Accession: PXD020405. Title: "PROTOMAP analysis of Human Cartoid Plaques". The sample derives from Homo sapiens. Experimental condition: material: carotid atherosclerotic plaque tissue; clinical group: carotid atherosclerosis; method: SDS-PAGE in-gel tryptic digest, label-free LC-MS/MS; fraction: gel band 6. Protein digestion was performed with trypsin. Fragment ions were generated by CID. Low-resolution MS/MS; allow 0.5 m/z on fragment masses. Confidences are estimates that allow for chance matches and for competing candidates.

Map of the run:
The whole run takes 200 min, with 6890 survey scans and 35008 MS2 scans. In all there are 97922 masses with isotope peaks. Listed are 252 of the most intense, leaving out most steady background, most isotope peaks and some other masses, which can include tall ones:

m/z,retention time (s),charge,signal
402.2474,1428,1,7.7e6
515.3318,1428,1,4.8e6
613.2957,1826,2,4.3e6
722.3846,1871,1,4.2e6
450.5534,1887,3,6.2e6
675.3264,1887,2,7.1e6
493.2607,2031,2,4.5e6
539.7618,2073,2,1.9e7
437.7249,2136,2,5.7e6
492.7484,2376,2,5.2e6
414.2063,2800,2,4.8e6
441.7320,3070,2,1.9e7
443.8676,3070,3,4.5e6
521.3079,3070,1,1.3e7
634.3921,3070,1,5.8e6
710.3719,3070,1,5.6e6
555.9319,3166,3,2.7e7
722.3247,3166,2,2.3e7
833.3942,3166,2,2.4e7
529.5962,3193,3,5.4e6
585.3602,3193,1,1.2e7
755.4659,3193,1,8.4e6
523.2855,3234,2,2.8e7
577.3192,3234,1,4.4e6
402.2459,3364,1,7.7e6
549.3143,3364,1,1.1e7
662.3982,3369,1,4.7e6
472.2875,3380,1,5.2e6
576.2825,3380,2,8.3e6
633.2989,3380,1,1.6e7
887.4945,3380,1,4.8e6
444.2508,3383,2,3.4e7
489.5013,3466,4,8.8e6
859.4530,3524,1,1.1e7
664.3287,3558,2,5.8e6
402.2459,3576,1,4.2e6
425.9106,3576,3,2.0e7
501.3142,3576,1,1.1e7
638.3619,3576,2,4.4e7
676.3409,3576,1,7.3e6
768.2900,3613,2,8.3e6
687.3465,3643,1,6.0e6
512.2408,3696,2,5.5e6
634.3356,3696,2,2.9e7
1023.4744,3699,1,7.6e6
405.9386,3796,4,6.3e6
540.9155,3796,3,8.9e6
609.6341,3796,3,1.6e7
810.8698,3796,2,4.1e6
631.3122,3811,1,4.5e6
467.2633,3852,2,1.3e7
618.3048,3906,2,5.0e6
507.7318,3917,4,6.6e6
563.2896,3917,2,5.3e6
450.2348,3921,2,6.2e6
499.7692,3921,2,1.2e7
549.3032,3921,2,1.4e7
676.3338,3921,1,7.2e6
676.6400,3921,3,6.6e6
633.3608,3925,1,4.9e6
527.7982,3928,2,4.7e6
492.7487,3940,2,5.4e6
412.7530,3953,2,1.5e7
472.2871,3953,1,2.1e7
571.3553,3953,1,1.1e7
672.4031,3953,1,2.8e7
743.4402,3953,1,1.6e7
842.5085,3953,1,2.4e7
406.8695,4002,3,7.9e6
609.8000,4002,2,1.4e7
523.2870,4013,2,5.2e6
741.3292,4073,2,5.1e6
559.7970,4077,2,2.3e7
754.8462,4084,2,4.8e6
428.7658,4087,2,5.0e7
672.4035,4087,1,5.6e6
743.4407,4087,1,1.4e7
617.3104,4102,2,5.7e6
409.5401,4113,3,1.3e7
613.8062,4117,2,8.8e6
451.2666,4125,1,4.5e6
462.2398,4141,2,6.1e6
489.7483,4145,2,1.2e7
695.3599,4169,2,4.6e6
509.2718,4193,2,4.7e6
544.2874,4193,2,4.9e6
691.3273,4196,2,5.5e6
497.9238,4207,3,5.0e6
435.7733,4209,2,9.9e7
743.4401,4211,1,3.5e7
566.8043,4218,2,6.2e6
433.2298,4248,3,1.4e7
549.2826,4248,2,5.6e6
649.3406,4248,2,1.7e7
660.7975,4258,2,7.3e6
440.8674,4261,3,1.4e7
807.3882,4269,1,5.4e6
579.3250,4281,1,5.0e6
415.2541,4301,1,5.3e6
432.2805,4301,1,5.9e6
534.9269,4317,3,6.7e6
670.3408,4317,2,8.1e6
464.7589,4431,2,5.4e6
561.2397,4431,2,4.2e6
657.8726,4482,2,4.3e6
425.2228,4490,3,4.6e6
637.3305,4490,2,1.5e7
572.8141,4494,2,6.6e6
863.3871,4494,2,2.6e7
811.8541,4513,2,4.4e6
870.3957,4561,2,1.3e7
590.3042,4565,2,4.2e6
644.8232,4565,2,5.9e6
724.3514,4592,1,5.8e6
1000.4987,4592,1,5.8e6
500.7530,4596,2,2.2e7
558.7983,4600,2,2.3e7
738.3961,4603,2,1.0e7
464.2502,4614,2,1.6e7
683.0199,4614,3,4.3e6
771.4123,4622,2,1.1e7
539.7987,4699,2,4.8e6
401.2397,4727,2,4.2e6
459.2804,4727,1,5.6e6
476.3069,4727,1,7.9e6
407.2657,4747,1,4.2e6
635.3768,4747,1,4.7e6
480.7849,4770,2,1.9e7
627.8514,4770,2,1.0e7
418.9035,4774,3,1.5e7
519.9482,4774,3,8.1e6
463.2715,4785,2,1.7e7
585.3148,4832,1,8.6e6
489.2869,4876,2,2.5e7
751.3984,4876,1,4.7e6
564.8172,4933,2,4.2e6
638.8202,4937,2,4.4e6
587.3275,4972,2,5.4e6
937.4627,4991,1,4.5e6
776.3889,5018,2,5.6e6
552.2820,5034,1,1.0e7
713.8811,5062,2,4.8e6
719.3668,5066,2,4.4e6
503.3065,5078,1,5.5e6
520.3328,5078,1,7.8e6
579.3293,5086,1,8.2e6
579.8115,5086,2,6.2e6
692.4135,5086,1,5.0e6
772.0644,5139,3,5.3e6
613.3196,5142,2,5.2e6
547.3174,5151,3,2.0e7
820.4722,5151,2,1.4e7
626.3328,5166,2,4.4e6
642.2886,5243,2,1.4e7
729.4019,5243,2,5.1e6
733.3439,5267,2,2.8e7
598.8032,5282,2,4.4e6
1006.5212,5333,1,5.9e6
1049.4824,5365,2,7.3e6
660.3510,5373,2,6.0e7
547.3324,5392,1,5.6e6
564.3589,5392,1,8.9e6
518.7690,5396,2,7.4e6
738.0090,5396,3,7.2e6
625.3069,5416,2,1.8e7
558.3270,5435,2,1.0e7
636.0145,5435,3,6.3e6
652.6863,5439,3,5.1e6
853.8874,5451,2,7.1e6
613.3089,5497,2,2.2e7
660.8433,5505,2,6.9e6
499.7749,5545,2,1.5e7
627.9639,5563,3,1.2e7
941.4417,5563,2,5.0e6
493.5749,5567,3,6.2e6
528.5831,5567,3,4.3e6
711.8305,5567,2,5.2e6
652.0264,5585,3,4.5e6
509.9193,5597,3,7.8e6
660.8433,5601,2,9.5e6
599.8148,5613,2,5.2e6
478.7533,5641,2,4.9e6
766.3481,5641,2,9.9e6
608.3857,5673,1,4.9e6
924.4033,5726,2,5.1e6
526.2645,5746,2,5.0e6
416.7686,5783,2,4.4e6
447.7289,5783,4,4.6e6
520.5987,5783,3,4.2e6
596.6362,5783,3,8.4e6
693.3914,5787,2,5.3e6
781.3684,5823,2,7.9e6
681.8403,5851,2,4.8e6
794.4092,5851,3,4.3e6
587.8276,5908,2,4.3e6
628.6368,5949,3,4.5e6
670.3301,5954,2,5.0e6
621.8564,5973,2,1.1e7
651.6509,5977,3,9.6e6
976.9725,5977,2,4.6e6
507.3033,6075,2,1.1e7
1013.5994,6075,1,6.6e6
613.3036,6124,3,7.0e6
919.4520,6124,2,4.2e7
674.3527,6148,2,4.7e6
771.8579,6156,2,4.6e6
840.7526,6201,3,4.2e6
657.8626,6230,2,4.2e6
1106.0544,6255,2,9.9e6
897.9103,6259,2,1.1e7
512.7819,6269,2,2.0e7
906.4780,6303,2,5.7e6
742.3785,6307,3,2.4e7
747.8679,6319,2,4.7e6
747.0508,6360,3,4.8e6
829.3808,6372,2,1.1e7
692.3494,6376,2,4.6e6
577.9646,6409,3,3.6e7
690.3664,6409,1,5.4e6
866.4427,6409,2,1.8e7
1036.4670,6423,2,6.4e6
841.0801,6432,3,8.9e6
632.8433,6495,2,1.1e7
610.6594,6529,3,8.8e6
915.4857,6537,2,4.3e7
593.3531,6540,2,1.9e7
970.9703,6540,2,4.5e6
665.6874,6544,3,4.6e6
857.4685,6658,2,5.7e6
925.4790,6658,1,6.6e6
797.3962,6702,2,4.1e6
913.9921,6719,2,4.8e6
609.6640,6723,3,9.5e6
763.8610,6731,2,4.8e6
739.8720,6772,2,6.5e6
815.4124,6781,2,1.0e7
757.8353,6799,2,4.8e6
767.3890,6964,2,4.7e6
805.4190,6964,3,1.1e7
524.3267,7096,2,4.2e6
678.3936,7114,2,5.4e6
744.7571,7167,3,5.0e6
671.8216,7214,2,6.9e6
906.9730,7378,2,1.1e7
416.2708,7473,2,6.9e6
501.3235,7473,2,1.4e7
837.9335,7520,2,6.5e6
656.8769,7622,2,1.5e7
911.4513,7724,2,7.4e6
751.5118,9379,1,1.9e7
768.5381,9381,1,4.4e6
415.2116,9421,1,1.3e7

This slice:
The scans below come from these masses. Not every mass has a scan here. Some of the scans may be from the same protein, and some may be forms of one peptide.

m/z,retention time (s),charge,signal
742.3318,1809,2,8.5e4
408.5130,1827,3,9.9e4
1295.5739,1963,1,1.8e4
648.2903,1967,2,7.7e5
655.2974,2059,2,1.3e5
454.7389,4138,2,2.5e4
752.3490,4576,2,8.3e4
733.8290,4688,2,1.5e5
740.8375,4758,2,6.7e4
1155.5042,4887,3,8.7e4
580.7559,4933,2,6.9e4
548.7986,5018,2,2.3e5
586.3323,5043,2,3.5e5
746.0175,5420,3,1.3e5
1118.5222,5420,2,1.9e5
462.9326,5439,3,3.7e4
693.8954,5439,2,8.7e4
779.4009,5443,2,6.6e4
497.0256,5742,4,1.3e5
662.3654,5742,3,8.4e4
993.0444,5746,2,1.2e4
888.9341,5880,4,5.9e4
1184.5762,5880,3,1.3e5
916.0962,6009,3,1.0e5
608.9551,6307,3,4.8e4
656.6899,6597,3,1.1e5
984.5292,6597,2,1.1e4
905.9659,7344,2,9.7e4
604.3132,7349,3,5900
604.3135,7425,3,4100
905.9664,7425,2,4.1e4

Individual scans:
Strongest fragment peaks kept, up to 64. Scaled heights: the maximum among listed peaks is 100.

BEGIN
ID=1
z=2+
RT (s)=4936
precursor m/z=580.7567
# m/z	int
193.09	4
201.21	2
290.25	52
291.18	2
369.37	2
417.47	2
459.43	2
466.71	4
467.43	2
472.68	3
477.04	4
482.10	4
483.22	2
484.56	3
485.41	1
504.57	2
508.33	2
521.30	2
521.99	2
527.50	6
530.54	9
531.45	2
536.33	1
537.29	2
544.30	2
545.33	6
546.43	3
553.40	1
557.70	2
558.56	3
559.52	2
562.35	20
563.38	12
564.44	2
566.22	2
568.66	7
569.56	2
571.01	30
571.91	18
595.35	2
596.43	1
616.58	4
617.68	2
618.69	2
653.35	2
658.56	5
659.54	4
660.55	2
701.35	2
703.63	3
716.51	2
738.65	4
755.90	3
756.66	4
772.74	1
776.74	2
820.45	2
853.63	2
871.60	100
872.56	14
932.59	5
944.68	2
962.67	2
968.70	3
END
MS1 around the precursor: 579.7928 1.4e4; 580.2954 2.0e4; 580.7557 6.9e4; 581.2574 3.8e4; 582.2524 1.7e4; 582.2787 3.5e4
Likeliest peptide: DLSEAHFAPC(+71.04) 0.90
Peaks accounted for:
193.09: y1
290.25: y2
417.47: a4
871.60: b8
872.56: b8 iso1
932.59: y8
968.70: b9

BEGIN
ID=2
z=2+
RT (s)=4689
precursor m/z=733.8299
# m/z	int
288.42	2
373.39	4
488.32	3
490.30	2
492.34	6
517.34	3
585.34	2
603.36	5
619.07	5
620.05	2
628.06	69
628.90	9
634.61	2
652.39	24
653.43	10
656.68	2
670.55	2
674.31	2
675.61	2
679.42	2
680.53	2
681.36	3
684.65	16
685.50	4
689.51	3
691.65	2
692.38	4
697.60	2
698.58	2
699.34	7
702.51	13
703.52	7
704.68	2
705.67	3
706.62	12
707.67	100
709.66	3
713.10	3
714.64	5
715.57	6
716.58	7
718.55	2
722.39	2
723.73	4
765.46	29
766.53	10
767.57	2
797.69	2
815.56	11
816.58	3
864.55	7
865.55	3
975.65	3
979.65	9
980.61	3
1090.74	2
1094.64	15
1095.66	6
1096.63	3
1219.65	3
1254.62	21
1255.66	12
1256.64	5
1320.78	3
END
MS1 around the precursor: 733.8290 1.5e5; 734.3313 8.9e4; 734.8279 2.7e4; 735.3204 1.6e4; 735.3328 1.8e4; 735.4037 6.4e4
Likeliest peptide: VLC(+57.02)DDVIC(+57.02)DETK 0.99
Peaks accounted for:
373.39: b3
488.32: b4
490.30: y8(2+)
492.34: y4
585.34: b5-18
603.36: b5
628.06: y10(2+)
652.39: y5
653.43: y5 iso1
684.65: y11(2+)
702.51: b6
703.52: b6 iso1
765.46: y6
766.53: y6 iso1
815.56: b7
816.58: b7 iso1
864.55: y7
865.55: y7 iso1
975.65: b8
979.65: y8
980.61: y8 iso1
1094.64: y9
1095.66: y9 iso1
1219.65: b10
1254.62: y10
1255.66: y10 iso1
1320.78: b11

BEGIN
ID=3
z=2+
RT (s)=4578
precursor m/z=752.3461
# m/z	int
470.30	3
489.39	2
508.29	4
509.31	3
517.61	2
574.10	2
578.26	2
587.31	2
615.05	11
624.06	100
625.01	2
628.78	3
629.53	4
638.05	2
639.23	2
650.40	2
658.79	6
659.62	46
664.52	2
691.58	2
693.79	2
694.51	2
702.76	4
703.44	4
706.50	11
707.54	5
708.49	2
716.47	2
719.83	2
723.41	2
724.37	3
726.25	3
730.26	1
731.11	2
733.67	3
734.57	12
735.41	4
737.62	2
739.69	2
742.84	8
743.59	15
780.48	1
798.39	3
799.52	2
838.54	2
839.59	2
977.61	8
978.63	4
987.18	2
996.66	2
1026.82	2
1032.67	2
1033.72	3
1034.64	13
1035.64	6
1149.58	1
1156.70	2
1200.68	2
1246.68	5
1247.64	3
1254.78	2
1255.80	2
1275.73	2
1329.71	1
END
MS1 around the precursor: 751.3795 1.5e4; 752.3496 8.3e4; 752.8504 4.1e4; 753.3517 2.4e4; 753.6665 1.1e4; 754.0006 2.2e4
Likeliest peptide: VSAPDGPC(+71.04)PTGFER 0.50
Peaks accounted for:
470.30: b5
508.29: y4
615.05: y11-18(2+)
624.06: y11(2+)
659.62: y12(2+)
706.50: y6
707.54: y6 iso1
743.59: p-18(2+)
798.39: b8
977.61: y8
1034.64: y9
1246.68: y11
1247.64: y11 iso1

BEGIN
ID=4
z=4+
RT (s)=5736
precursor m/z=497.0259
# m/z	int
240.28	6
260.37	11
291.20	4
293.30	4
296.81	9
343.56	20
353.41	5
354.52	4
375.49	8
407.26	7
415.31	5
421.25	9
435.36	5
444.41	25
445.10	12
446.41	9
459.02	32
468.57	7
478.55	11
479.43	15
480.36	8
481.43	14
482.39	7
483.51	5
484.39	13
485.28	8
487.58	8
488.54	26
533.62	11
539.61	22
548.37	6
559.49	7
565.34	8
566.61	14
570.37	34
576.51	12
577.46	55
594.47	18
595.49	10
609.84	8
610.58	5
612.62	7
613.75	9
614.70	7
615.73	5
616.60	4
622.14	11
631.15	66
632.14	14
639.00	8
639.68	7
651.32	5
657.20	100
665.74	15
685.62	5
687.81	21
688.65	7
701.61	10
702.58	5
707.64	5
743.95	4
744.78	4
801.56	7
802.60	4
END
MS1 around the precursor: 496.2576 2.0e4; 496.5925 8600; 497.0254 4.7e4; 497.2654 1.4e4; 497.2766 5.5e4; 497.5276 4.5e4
Likeliest peptide: QQLELLEEDKKELELK 0.99
Peaks accounted for:
260.37: y2
444.41: y7(2+)
459.02: y11(3+)
484.39: y4-18
539.61: y13(3+)
566.61: y9(2+)
577.46: y14(3+)
631.15: y10(2+) or y5
687.81: y11(2+)
743.95: y12(2+)

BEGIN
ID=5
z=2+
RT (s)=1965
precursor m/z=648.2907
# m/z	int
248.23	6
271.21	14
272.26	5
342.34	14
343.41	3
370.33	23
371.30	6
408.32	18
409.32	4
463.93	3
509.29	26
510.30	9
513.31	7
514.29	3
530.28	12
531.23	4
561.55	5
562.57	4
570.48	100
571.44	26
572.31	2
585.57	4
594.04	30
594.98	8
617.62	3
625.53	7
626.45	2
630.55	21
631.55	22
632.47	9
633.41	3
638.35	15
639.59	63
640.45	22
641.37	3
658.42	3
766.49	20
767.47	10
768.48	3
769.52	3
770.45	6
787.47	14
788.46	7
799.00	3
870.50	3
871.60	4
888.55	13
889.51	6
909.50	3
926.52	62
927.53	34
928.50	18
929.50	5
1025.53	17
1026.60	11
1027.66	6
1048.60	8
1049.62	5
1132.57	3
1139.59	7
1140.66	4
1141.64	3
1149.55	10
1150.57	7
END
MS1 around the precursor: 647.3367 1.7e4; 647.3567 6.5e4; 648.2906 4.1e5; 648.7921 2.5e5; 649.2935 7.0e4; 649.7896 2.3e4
Likeliest peptide: GVNVC(+57.02)QETC(+57.02)TK 0.99
Peaks accounted for:
248.23: y2
271.21: b3
342.34: a4
370.33: b4
371.30: b4 iso1
408.32: y3
409.32: y3 iso1
463.93: y7(2+)
509.29: y4
510.30: y4 iso1
530.28: b5
531.23: b5 iso1
570.48: y9(2+)
638.35: y5
639.59: p-18(2+)
658.42: b6
766.49: y6
767.47: y6 iso1
770.45: b7-17
787.47: b7
788.46: b7 iso1
870.50: b8-18
871.60: b8-17
888.55: b8
889.51: b8 iso1
909.50: y7-17
926.52: y7
927.53: y7 iso1
1025.53: y8
1026.60: y8 iso1
1048.60: b9
1049.62: b9 iso1
1132.57: b10-17
1139.59: y9
1140.66: y9 iso1
1149.55: b10
1150.57: b10 iso1

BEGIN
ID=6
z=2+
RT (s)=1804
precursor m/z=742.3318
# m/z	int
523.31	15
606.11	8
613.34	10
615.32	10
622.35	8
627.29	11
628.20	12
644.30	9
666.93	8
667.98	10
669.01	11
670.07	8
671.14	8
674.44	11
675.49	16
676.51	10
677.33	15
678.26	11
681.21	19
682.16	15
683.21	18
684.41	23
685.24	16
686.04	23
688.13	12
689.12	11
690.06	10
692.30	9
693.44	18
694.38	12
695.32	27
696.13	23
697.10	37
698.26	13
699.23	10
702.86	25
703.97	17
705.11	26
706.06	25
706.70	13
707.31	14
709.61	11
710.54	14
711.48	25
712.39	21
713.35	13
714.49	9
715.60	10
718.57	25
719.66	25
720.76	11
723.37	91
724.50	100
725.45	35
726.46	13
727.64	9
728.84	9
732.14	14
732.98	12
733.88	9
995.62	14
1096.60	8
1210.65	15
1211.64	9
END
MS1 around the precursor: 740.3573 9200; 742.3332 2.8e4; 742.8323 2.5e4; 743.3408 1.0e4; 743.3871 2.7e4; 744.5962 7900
Likeliest peptide: no confident match

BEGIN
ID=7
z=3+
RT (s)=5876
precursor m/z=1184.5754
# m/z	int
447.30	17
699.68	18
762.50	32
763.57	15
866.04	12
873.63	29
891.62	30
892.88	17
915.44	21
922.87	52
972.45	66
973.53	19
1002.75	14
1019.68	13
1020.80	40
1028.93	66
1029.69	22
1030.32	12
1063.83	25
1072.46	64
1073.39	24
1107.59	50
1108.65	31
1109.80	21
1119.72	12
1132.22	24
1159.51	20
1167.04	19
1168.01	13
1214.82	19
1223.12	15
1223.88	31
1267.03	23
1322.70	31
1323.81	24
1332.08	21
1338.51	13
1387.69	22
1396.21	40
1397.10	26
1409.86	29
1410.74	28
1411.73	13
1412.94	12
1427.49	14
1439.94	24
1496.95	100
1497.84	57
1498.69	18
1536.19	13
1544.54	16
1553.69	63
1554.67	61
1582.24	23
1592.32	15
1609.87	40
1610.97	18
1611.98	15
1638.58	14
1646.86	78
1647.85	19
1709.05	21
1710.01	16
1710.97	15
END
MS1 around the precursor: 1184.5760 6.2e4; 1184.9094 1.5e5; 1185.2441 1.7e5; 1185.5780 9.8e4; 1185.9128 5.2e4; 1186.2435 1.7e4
Likeliest peptide: LIAASSRPNQASSEGQFVVLSSSQSEESDLGEGGK 0.90
Peaks accounted for:
447.30: y5
699.68: b7
762.50: y8
763.57: y8 iso1
891.62: y9
922.87: b18(2+)
972.45: b19(2+)
1019.68: b20-18(2+)
1020.80: y10 or b10-18
1028.93: b20(2+)
1072.46: b21(2+)
1107.59: y11
1108.65: y11 iso1
1159.51: b23(2+)
1267.03: b25(2+)
1322.70: y13
1323.81: y13 iso1
1409.86: y14
1410.74: y14 iso1
1427.49: y28(2+)
1496.95: b29(2+) or y15
1544.54: b30-18(2+)
1553.69: b30(2+)
1582.24: b31(2+)
1592.32: y31(2+)
1609.87: y16
1610.97: y16 iso1
1709.05: y17
1710.01: y17 iso1

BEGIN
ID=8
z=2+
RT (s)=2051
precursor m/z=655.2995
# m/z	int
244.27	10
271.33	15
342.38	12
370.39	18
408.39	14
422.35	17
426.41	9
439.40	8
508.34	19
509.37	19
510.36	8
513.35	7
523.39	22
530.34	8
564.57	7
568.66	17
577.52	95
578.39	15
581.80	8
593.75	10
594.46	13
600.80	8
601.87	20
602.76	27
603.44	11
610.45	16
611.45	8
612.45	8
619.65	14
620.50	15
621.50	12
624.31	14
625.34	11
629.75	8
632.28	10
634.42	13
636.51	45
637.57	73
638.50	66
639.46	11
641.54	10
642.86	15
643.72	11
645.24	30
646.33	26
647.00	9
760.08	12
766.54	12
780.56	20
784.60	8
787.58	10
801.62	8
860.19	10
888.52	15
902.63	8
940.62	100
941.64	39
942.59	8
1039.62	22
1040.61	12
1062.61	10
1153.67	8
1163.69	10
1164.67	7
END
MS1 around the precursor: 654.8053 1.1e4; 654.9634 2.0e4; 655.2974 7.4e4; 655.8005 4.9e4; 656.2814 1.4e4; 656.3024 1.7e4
Compared with scan 5, the neutral mass is about 14.02 Da heavier. Shared peaks include that scan's b3, b4, y3, y4 and y6. Shifted by that mass: that scan's b7 to 801.62, b8 to 902.63, b9 to 1062.61, b10 to 1163.69, y7 to 940.62.
Likeliest peptide: GVNVC(+71.04)QETC(+57.02)TK 0.90
Peaks accounted for:
271.33: b3
342.38: a4
370.39: b4
408.39: y3
509.37: y4
510.36: y4 iso1
577.52: y9(2+)
766.54: y6
801.62: b7
902.63: b8
940.62: y7
941.64: y7 iso1
1039.62: y8
1040.61: y8 iso1
1062.61: b9
1153.67: y9
1163.69: b10
1164.67: b10 iso1

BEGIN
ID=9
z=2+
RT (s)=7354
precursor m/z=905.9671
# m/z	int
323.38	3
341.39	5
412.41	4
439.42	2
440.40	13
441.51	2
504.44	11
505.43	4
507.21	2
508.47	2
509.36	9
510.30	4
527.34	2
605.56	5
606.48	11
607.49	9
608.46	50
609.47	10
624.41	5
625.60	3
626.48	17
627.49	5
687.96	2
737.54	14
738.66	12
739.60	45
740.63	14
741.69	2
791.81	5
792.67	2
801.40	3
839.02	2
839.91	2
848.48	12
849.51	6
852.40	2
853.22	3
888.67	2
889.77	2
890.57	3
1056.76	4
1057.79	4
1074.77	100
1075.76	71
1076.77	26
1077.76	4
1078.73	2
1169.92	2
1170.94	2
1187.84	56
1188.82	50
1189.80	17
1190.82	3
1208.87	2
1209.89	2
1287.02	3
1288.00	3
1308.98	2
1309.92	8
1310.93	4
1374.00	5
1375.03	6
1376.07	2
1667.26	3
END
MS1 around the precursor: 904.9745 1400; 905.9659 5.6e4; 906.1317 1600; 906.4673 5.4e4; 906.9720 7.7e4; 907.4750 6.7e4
Likeliest peptide: AAHASADLPEASSKKAEK 0.90
Peaks accounted for:
323.38: a4
509.36: b6
510.30: b6 iso1
606.48: b7-18
624.41: b7
737.54: b8
848.48: y8
849.51: y8 iso1
1056.76: y10-18
1074.77: y10
1075.76: y10 iso1
1187.84: y11
1188.82: y11 iso1
1374.00: y13

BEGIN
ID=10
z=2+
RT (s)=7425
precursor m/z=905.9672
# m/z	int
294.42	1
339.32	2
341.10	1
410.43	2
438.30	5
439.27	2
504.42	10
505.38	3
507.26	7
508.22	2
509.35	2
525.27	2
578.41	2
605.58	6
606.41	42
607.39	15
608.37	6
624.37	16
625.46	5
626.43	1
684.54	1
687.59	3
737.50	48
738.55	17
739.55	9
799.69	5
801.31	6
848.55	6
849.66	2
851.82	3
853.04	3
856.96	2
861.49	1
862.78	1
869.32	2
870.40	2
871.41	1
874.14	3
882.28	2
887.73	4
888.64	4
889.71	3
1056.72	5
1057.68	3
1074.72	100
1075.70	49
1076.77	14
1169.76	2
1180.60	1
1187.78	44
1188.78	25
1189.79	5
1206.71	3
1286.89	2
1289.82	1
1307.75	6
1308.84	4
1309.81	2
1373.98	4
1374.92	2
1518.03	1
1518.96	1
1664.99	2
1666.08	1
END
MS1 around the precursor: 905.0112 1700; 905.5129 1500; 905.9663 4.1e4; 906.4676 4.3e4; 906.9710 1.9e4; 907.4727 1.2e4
The same precursor as scan 9. Shared peaks include scan 9's b6, b7, b8, y8, y10 and y11.
Likeliest peptide: AAHASADLPEASSKKAEK 0.90
Peaks accounted for:
438.30: b5
439.27: b5 iso1
509.35: b6
606.41: b7-18
607.39: b7-18 iso1
624.37: b7
625.46: b7 iso1
687.59: y13(2+)
737.50: b8
738.55: b8 iso1
848.55: y8
849.66: y8 iso1
1056.72: y10-18
1074.72: y10
1075.70: y10 iso1
1169.76: y11-18
1187.78: y11
1188.78: y11 iso1

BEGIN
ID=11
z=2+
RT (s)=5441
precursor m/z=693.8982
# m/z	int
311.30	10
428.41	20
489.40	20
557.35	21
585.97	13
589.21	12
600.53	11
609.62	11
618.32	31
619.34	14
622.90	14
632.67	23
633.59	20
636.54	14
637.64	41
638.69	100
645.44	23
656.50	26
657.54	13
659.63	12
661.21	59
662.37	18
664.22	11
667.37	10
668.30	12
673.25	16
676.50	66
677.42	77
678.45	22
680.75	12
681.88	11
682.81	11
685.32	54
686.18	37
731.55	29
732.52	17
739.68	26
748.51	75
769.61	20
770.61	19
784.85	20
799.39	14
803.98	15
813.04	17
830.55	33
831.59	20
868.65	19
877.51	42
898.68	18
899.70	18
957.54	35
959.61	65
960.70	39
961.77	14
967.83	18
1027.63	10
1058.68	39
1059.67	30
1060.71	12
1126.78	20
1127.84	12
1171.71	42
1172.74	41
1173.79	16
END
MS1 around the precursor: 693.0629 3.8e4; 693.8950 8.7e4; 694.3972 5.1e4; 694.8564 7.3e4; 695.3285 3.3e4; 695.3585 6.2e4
Likeliest peptide: SKLVEVIEEVNK 0.99
Peaks accounted for:
311.30: b3-18
428.41: b4
489.40: y4
557.35: b5
618.32: y5
619.34: y5 iso1
656.50: b6
657.54: b6 iso1
685.32: p-18(2+)
731.55: y6
732.52: y6 iso1
769.61: b7
830.55: y7
831.59: y7 iso1
898.68: b8
959.61: y8
960.70: y8 iso1
1027.63: b9
1058.68: y9
1059.67: y9 iso1
1126.78: b10
1127.84: b10 iso1
1171.71: y10

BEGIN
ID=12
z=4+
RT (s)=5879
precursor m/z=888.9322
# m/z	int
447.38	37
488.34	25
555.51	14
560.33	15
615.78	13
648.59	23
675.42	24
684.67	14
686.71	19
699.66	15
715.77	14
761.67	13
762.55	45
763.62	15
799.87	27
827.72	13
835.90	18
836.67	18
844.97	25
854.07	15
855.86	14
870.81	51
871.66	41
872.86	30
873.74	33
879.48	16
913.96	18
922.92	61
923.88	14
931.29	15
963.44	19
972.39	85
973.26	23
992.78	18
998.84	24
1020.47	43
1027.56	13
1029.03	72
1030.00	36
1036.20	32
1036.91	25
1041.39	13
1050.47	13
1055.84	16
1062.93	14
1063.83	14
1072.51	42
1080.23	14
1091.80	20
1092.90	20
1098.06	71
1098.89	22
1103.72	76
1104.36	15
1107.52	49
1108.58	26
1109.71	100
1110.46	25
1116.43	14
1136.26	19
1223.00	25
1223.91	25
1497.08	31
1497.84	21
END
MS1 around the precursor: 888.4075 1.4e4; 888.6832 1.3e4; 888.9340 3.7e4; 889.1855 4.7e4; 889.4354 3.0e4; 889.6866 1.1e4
Likeliest peptide: LIAASSRPN(+0.98)QASSEGQFVVLSSSQSEESDLGEGGK 0.40; else LIAASSRPNQASSEGQ(+0.98)FVVLSSSQSEESDLGEGGK 0.15; else LIAASSRPNQ(+0.98)ASSEGQFVVLSSSQSEESDLGEGGK 0.15; else LIAASSR(+0.98)PNQASSEGQFVVLSSSQSEESDLGEGGK 0.10
These differ only in where the modification sits.
Fragments explained for the first candidate:
447.38: y5
560.33: y6
675.42: y7
699.66: b7
762.55: y8
763.62: y8 iso1
873.74: b17(2+)
922.92: b18(2+)
972.39: b19(2+)
1020.47: y10
1029.03: b20(2+)
1063.83: b21-18(2+)
1072.51: b21(2+)
1107.52: y11
1108.58: y11 iso1
1109.71: y33(3+)
1116.43: b22(2+)
1223.91: b24(2+)

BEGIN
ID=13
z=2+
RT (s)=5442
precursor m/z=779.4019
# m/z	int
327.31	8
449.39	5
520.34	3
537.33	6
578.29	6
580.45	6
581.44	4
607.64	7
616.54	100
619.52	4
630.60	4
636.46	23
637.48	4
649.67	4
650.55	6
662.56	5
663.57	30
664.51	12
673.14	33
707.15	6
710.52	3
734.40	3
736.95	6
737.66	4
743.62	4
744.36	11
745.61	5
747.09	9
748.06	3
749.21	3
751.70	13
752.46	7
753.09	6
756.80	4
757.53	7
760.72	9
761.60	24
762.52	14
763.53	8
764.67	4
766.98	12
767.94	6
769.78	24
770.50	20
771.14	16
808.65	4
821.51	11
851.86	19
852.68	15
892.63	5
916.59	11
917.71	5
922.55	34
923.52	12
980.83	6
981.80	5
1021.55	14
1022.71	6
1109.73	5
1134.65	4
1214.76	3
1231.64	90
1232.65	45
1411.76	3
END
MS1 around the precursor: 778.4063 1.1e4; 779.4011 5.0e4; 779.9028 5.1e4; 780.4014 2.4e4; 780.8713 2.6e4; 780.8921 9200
Likeliest peptide: VNIPLVTNEEC(+71.04)QK 0.75
Peaks accounted for:
327.31: b3
449.39: y3
520.34: b5-17
537.33: b5
578.29: y4
616.54: y10(2+)
619.52: b6-17
636.46: b6
637.48: b6 iso1
673.14: y11(2+)
737.66: b7
770.50: p-18(2+)
821.51: y6
922.55: y7
923.52: y7 iso1
1021.55: y8
1022.71: y8 iso1
1109.73: b10
1134.65: y9
1214.76: y10-17
1231.64: y10
1232.65: y10 iso1
1411.76: b12

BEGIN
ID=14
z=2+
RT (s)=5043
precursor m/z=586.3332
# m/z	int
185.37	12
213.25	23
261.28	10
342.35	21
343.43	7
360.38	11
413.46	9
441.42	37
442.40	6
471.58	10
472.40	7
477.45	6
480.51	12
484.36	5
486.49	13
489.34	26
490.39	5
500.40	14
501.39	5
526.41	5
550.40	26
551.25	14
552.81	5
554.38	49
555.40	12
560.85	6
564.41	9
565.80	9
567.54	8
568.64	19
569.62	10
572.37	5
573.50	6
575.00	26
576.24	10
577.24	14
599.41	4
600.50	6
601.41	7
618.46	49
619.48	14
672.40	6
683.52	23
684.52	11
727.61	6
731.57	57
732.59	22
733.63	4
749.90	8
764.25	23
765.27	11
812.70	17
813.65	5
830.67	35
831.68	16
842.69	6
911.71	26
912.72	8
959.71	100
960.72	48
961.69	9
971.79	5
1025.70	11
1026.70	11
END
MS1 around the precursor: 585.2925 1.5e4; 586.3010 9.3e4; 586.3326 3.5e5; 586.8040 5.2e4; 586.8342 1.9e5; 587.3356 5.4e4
Compared with scan 11, this peptide measures about 215.13 Da lighter. Shared peaks include that scan's y4, y5, y6, y7 and y8. Shifted by that mass: that scan's b4 to 213.25 (b2 here), b5 to 342.35 (b3 here), b6 to 441.42 (b4 here), b7 to 554.38 (b5 here), b8 to 683.52 (b6 here).
Likeliest peptide: LVEVIEEVNK 0.99
Peaks accounted for:
185.37: a2
213.25: b2
261.28: y2
342.35: b3
360.38: y3
413.46: a4
441.42: b4
442.40: b4 iso1
480.51: y8(2+)
489.34: y4
490.39: y4 iso1
526.41: a5
554.38: b5
555.40: b5 iso1
600.50: y5-18
601.41: y5-17
618.46: y5
619.48: y5 iso1
683.52: b6
684.52: b6 iso1
731.57: y6
732.59: y6 iso1
812.70: b7
830.67: y7
831.68: y7 iso1
911.71: b8
912.72: b8 iso1
959.71: y8
960.72: y8 iso1
1025.70: b9

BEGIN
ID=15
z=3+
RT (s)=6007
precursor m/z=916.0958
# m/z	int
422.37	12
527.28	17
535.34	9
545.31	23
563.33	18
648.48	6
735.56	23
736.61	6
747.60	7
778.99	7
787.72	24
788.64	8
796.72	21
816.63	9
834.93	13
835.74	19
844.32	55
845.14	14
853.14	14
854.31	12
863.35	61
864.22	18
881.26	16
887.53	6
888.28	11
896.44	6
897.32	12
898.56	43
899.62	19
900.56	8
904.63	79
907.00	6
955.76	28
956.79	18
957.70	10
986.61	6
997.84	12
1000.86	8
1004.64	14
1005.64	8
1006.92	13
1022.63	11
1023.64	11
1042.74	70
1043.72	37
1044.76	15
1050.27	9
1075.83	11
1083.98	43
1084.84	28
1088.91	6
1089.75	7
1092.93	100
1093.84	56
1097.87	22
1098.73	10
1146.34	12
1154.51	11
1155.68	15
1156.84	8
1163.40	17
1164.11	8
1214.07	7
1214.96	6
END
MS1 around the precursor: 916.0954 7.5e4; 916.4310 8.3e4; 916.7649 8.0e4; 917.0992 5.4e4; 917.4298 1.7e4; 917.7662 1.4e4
Likeliest peptide: TSESGTPSSSTPQENTISGYSLLTC(+71.04)K 0.70
Peaks accounted for:
422.37: y3
535.34: y4 or a6
545.31: b6-18
563.33: b6
648.48: y5
735.56: y6
736.61: y6 iso1
747.60: b8
796.72: b16(2+)
844.32: b17-18(2+)
853.14: b17(2+)
863.35: y15(2+)
887.53: b18-18(2+)
896.44: b18(2+)
898.56: y7
899.62: y7 iso1
904.63: y16-18(2+)
955.76: y8
956.79: y8 iso1
1000.86: y18(2+)
1022.63: b11
1042.74: y9
1043.72: y9 iso1
1050.27: b21(2+)
1092.93: y20(2+)
1155.68: y10
1156.84: y10 iso1

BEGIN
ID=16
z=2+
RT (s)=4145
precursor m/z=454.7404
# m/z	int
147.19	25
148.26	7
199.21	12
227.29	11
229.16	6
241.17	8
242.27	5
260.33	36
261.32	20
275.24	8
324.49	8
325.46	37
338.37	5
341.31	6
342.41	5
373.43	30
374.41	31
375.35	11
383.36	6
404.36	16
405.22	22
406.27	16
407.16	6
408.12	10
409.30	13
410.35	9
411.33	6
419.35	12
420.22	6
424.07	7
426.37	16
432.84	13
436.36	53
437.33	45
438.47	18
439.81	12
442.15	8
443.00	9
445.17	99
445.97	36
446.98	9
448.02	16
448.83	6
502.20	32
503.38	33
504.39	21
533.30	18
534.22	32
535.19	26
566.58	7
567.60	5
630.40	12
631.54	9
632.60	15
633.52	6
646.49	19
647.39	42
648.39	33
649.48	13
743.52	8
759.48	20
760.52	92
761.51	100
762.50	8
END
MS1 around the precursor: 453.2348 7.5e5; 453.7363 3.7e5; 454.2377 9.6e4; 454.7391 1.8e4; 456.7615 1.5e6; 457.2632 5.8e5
Likeliest peptide: FKEVEEK 0.45; else M(+15.99)LLEASTK 0.10
The evidence is split between these peptides.
Fragments explained for the first candidate:
147.19: y1
405.22: y3 or b3
504.39: y4 or b4
743.52: y6-18
761.51: y6

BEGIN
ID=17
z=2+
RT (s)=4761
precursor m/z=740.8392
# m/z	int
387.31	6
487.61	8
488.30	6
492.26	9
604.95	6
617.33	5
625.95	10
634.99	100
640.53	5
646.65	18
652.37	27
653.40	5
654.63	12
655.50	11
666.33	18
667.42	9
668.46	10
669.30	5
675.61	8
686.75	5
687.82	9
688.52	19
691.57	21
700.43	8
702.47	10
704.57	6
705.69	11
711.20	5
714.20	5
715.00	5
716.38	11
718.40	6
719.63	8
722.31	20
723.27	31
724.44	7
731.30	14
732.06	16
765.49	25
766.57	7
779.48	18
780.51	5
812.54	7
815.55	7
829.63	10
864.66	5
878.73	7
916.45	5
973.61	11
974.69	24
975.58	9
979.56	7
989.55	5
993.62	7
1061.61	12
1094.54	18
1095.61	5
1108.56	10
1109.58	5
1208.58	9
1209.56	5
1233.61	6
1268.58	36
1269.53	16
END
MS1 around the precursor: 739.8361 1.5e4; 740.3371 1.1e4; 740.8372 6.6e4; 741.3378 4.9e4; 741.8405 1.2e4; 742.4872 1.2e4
Relative to scan 2, the neutral mass is about 14.02 Da heavier. Recurring here: that scan's y4, y5, y6, y8 and y9. Moved by the same mass: scan 2's b3 to 387.31, b5 to 617.33, b6 to 716.38, b7 to 829.63, b8 to 989.55.
Likeliest peptide: VLC(+71.04)DDVIC(+57.02)DETK 0.90
Peaks accounted for:
387.31: b3
492.26: y4
617.33: b5
625.95: y10-18(2+)
634.99: y10(2+)
652.37: y5
653.40: y5 iso1
691.57: y11(2+)
716.38: b6
732.06: p-18(2+)
765.49: y6
766.57: y6 iso1
829.63: b7
979.56: y8
989.55: b8
1094.54: y9
1095.61: y9 iso1
1233.61: b10
1268.58: y10
1269.53: y10 iso1

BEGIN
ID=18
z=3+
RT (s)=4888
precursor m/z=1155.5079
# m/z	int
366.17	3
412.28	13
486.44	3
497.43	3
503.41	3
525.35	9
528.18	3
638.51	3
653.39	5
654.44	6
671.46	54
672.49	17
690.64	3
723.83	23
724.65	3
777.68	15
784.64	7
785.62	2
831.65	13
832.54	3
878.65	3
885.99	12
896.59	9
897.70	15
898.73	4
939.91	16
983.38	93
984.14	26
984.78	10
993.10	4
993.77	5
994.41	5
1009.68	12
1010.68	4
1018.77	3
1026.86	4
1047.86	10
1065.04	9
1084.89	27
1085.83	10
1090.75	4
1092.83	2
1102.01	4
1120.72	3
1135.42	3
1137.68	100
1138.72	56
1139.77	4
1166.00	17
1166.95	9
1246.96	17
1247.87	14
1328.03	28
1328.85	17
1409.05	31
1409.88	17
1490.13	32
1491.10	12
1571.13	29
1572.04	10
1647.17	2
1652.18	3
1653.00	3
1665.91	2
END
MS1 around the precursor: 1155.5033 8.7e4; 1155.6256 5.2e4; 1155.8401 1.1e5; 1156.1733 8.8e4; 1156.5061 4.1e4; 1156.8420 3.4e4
Likeliest peptide: not identified

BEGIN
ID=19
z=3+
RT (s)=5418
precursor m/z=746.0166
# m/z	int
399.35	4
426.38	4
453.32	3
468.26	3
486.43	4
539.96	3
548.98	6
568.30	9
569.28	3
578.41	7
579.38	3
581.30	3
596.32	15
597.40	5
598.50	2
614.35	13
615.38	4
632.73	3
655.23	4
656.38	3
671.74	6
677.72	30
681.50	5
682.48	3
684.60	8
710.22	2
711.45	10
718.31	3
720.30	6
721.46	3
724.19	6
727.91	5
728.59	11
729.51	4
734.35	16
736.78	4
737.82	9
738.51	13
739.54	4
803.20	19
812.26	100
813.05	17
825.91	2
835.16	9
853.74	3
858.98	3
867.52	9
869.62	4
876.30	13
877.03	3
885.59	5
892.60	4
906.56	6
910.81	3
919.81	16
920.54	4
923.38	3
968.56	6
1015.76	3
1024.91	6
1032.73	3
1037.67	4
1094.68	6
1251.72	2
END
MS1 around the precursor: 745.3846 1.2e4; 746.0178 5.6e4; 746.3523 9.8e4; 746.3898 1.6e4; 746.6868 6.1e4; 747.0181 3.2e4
Likeliest peptide: STPLSQPSAN(+0.98)GVQTEGLDYDR 0.95
Peaks accounted for:
399.35: b4
453.32: y3
486.43: b5
568.30: y4
569.28: y4 iso1
596.32: b6-18
614.35: b6
615.38: b6 iso1
681.50: y5
684.60: y12(2+)
711.45: b7
738.51: y6
739.54: y6 iso1
803.20: y15-18(2+)
812.26: y15(2+)
835.16: b17(2+)
867.52: y7
869.62: b9
876.30: y16(2+)
892.60: b18(2+)
919.81: y17(2+)
968.56: y8
1251.72: b13-17

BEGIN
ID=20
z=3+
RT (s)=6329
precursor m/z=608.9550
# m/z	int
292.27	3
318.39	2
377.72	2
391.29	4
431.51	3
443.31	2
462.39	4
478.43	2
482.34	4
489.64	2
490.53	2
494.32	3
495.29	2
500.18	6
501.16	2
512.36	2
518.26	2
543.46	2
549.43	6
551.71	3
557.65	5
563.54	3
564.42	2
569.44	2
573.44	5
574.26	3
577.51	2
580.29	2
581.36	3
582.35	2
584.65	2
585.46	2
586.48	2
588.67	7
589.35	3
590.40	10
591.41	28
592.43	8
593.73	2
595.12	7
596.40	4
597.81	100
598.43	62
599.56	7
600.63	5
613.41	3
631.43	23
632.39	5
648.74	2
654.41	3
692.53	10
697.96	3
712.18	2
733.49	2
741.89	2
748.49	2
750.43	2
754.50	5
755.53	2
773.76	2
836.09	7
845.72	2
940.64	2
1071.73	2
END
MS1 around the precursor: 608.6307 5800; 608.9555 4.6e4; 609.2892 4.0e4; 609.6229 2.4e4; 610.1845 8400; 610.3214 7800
Likeliest peptide: ISETSLPPDMYEC(+71.04)LR 0.70
Peaks accounted for:
431.51: b4
462.39: y3
518.26: b5
549.43: y8(2+)
573.44: y4-18
574.26: y4-18 iso1
591.41: y4
592.43: y4 iso1
597.81: y9(2+)
613.41: b6-18
631.43: b6
632.39: b6 iso1
654.41: y10(2+)
697.96: y11(2+)
754.50: y5
755.53: y5 iso1

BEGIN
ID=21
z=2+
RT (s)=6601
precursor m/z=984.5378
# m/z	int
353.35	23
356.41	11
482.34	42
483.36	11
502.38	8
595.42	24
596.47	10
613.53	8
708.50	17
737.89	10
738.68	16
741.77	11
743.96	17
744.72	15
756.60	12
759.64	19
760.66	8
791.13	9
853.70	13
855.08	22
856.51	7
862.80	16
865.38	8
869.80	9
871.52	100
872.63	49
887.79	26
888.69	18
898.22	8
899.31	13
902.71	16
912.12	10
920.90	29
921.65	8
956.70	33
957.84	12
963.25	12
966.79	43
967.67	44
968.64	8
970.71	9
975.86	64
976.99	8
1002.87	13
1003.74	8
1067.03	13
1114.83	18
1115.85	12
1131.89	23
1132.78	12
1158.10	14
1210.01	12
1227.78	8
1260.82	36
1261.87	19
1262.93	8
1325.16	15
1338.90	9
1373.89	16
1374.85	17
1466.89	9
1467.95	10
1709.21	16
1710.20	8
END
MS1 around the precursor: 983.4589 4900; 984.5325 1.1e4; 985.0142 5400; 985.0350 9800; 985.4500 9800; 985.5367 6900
Likeliest peptide: (-17.03)-QQLELLEEDKKELELK 0.90
Peaks accounted for:
353.35: b3
482.34: b4
483.36: b4 iso1
502.38: y4
595.42: b5
596.47: b5 iso1
613.53: y5-18
708.50: b6
759.64: y6
760.66: y6 iso1
855.08: b14(2+)
865.38: y14(2+)
887.79: y7
888.69: y7 iso1
966.79: b8
975.86: p-18(2+)
1002.87: y8
1003.74: y8 iso1
1131.89: y9
1132.78: y9 iso1
1260.82: y10
1261.87: y10 iso1
1373.89: y11
1374.85: y11 iso1
1466.89: b12
1467.95: b12 iso1

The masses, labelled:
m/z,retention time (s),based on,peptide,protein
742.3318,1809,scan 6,not assigned,-
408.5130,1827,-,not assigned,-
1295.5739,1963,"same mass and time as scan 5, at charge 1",GVNVC(+57.02)QETC(+57.02)TK,KLKB1
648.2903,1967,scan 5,GVNVC(+57.02)QETC(+57.02)TK,KLKB1
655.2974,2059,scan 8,GVNVC(+71.04)QETC(+57.02)TK,KLKB1
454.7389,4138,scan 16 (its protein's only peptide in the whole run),FKEVEEK (only a guess),"TSR1, if the peptide is right (rests on one peptide)"
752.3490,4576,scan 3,VSAPDGPC(+71.04)PTGFER (only a guess),"LTBP4, if the peptide is right"
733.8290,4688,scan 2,VLC(+57.02)DDVIC(+57.02)DETK,COL1A1
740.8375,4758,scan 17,VLC(+71.04)DDVIC(+57.02)DETK,COL1A1
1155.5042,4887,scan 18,not assigned,-
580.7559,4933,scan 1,DLSEAHFAPC(+71.04),IGFALS
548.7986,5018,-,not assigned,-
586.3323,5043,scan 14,LVEVIEEVNK,SHTN1
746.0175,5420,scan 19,STPLSQPSAN(+0.98)GVQTEGLDYDR,ENAH
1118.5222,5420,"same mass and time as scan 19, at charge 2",STPLSQPSAN(+0.98)GVQTEGLDYDR,ENAH
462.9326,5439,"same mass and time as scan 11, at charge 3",SKLVEVIEEVNK,SHTN1
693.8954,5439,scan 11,SKLVEVIEEVNK,SHTN1
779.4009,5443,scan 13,VNIPLVTNEEC(+71.04)QK (uncertain),"KLKB1, if the peptide is right"
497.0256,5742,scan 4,QQLELLEEDKKELELK,SHTN1
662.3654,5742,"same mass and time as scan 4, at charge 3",QQLELLEEDKKELELK,SHTN1
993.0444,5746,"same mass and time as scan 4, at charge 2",QQLELLEEDKKELELK,SHTN1
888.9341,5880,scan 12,LIAASSRPN(+0.98)QASSEGQFVVLSSSQSEESDLGEGGK (site uncertain),APPL1
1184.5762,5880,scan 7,LIAASSRPNQASSEGQFVVLSSSQSEESDLGEGGK,APPL1
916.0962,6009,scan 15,TSESGTPSSSTPQENTISGYSLLTC(+71.04)K (uncertain),"KLKB1, if the peptide is right"
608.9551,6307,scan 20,ISETSLPPDMYEC(+71.04)LR (uncertain),"LUM, if the peptide is right"
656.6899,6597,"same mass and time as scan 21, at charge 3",(-17.03)-QQLELLEEDKKELELK,SHTN1
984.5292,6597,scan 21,(-17.03)-QQLELLEEDKKELELK,SHTN1
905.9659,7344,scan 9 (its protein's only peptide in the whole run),AAHASADLPEASSKKAEK,PRRC2B (rests on one peptide)
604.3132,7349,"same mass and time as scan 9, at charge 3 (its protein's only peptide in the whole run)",AAHASADLPEASSKKAEK,PRRC2B (rests on one peptide)
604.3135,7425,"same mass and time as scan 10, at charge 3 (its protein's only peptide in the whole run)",AAHASADLPEASSKKAEK,PRRC2B (rests on one peptide)
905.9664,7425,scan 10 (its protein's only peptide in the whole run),AAHASADLPEASSKKAEK,PRRC2B (rests on one peptide)

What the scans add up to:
- Scans 4, 11, 14 and 21: 3 peptides of Shootin-1 (SHTN1, A0MZ66). These scans cover residues 170-181 and 308-323 of its 631 residues.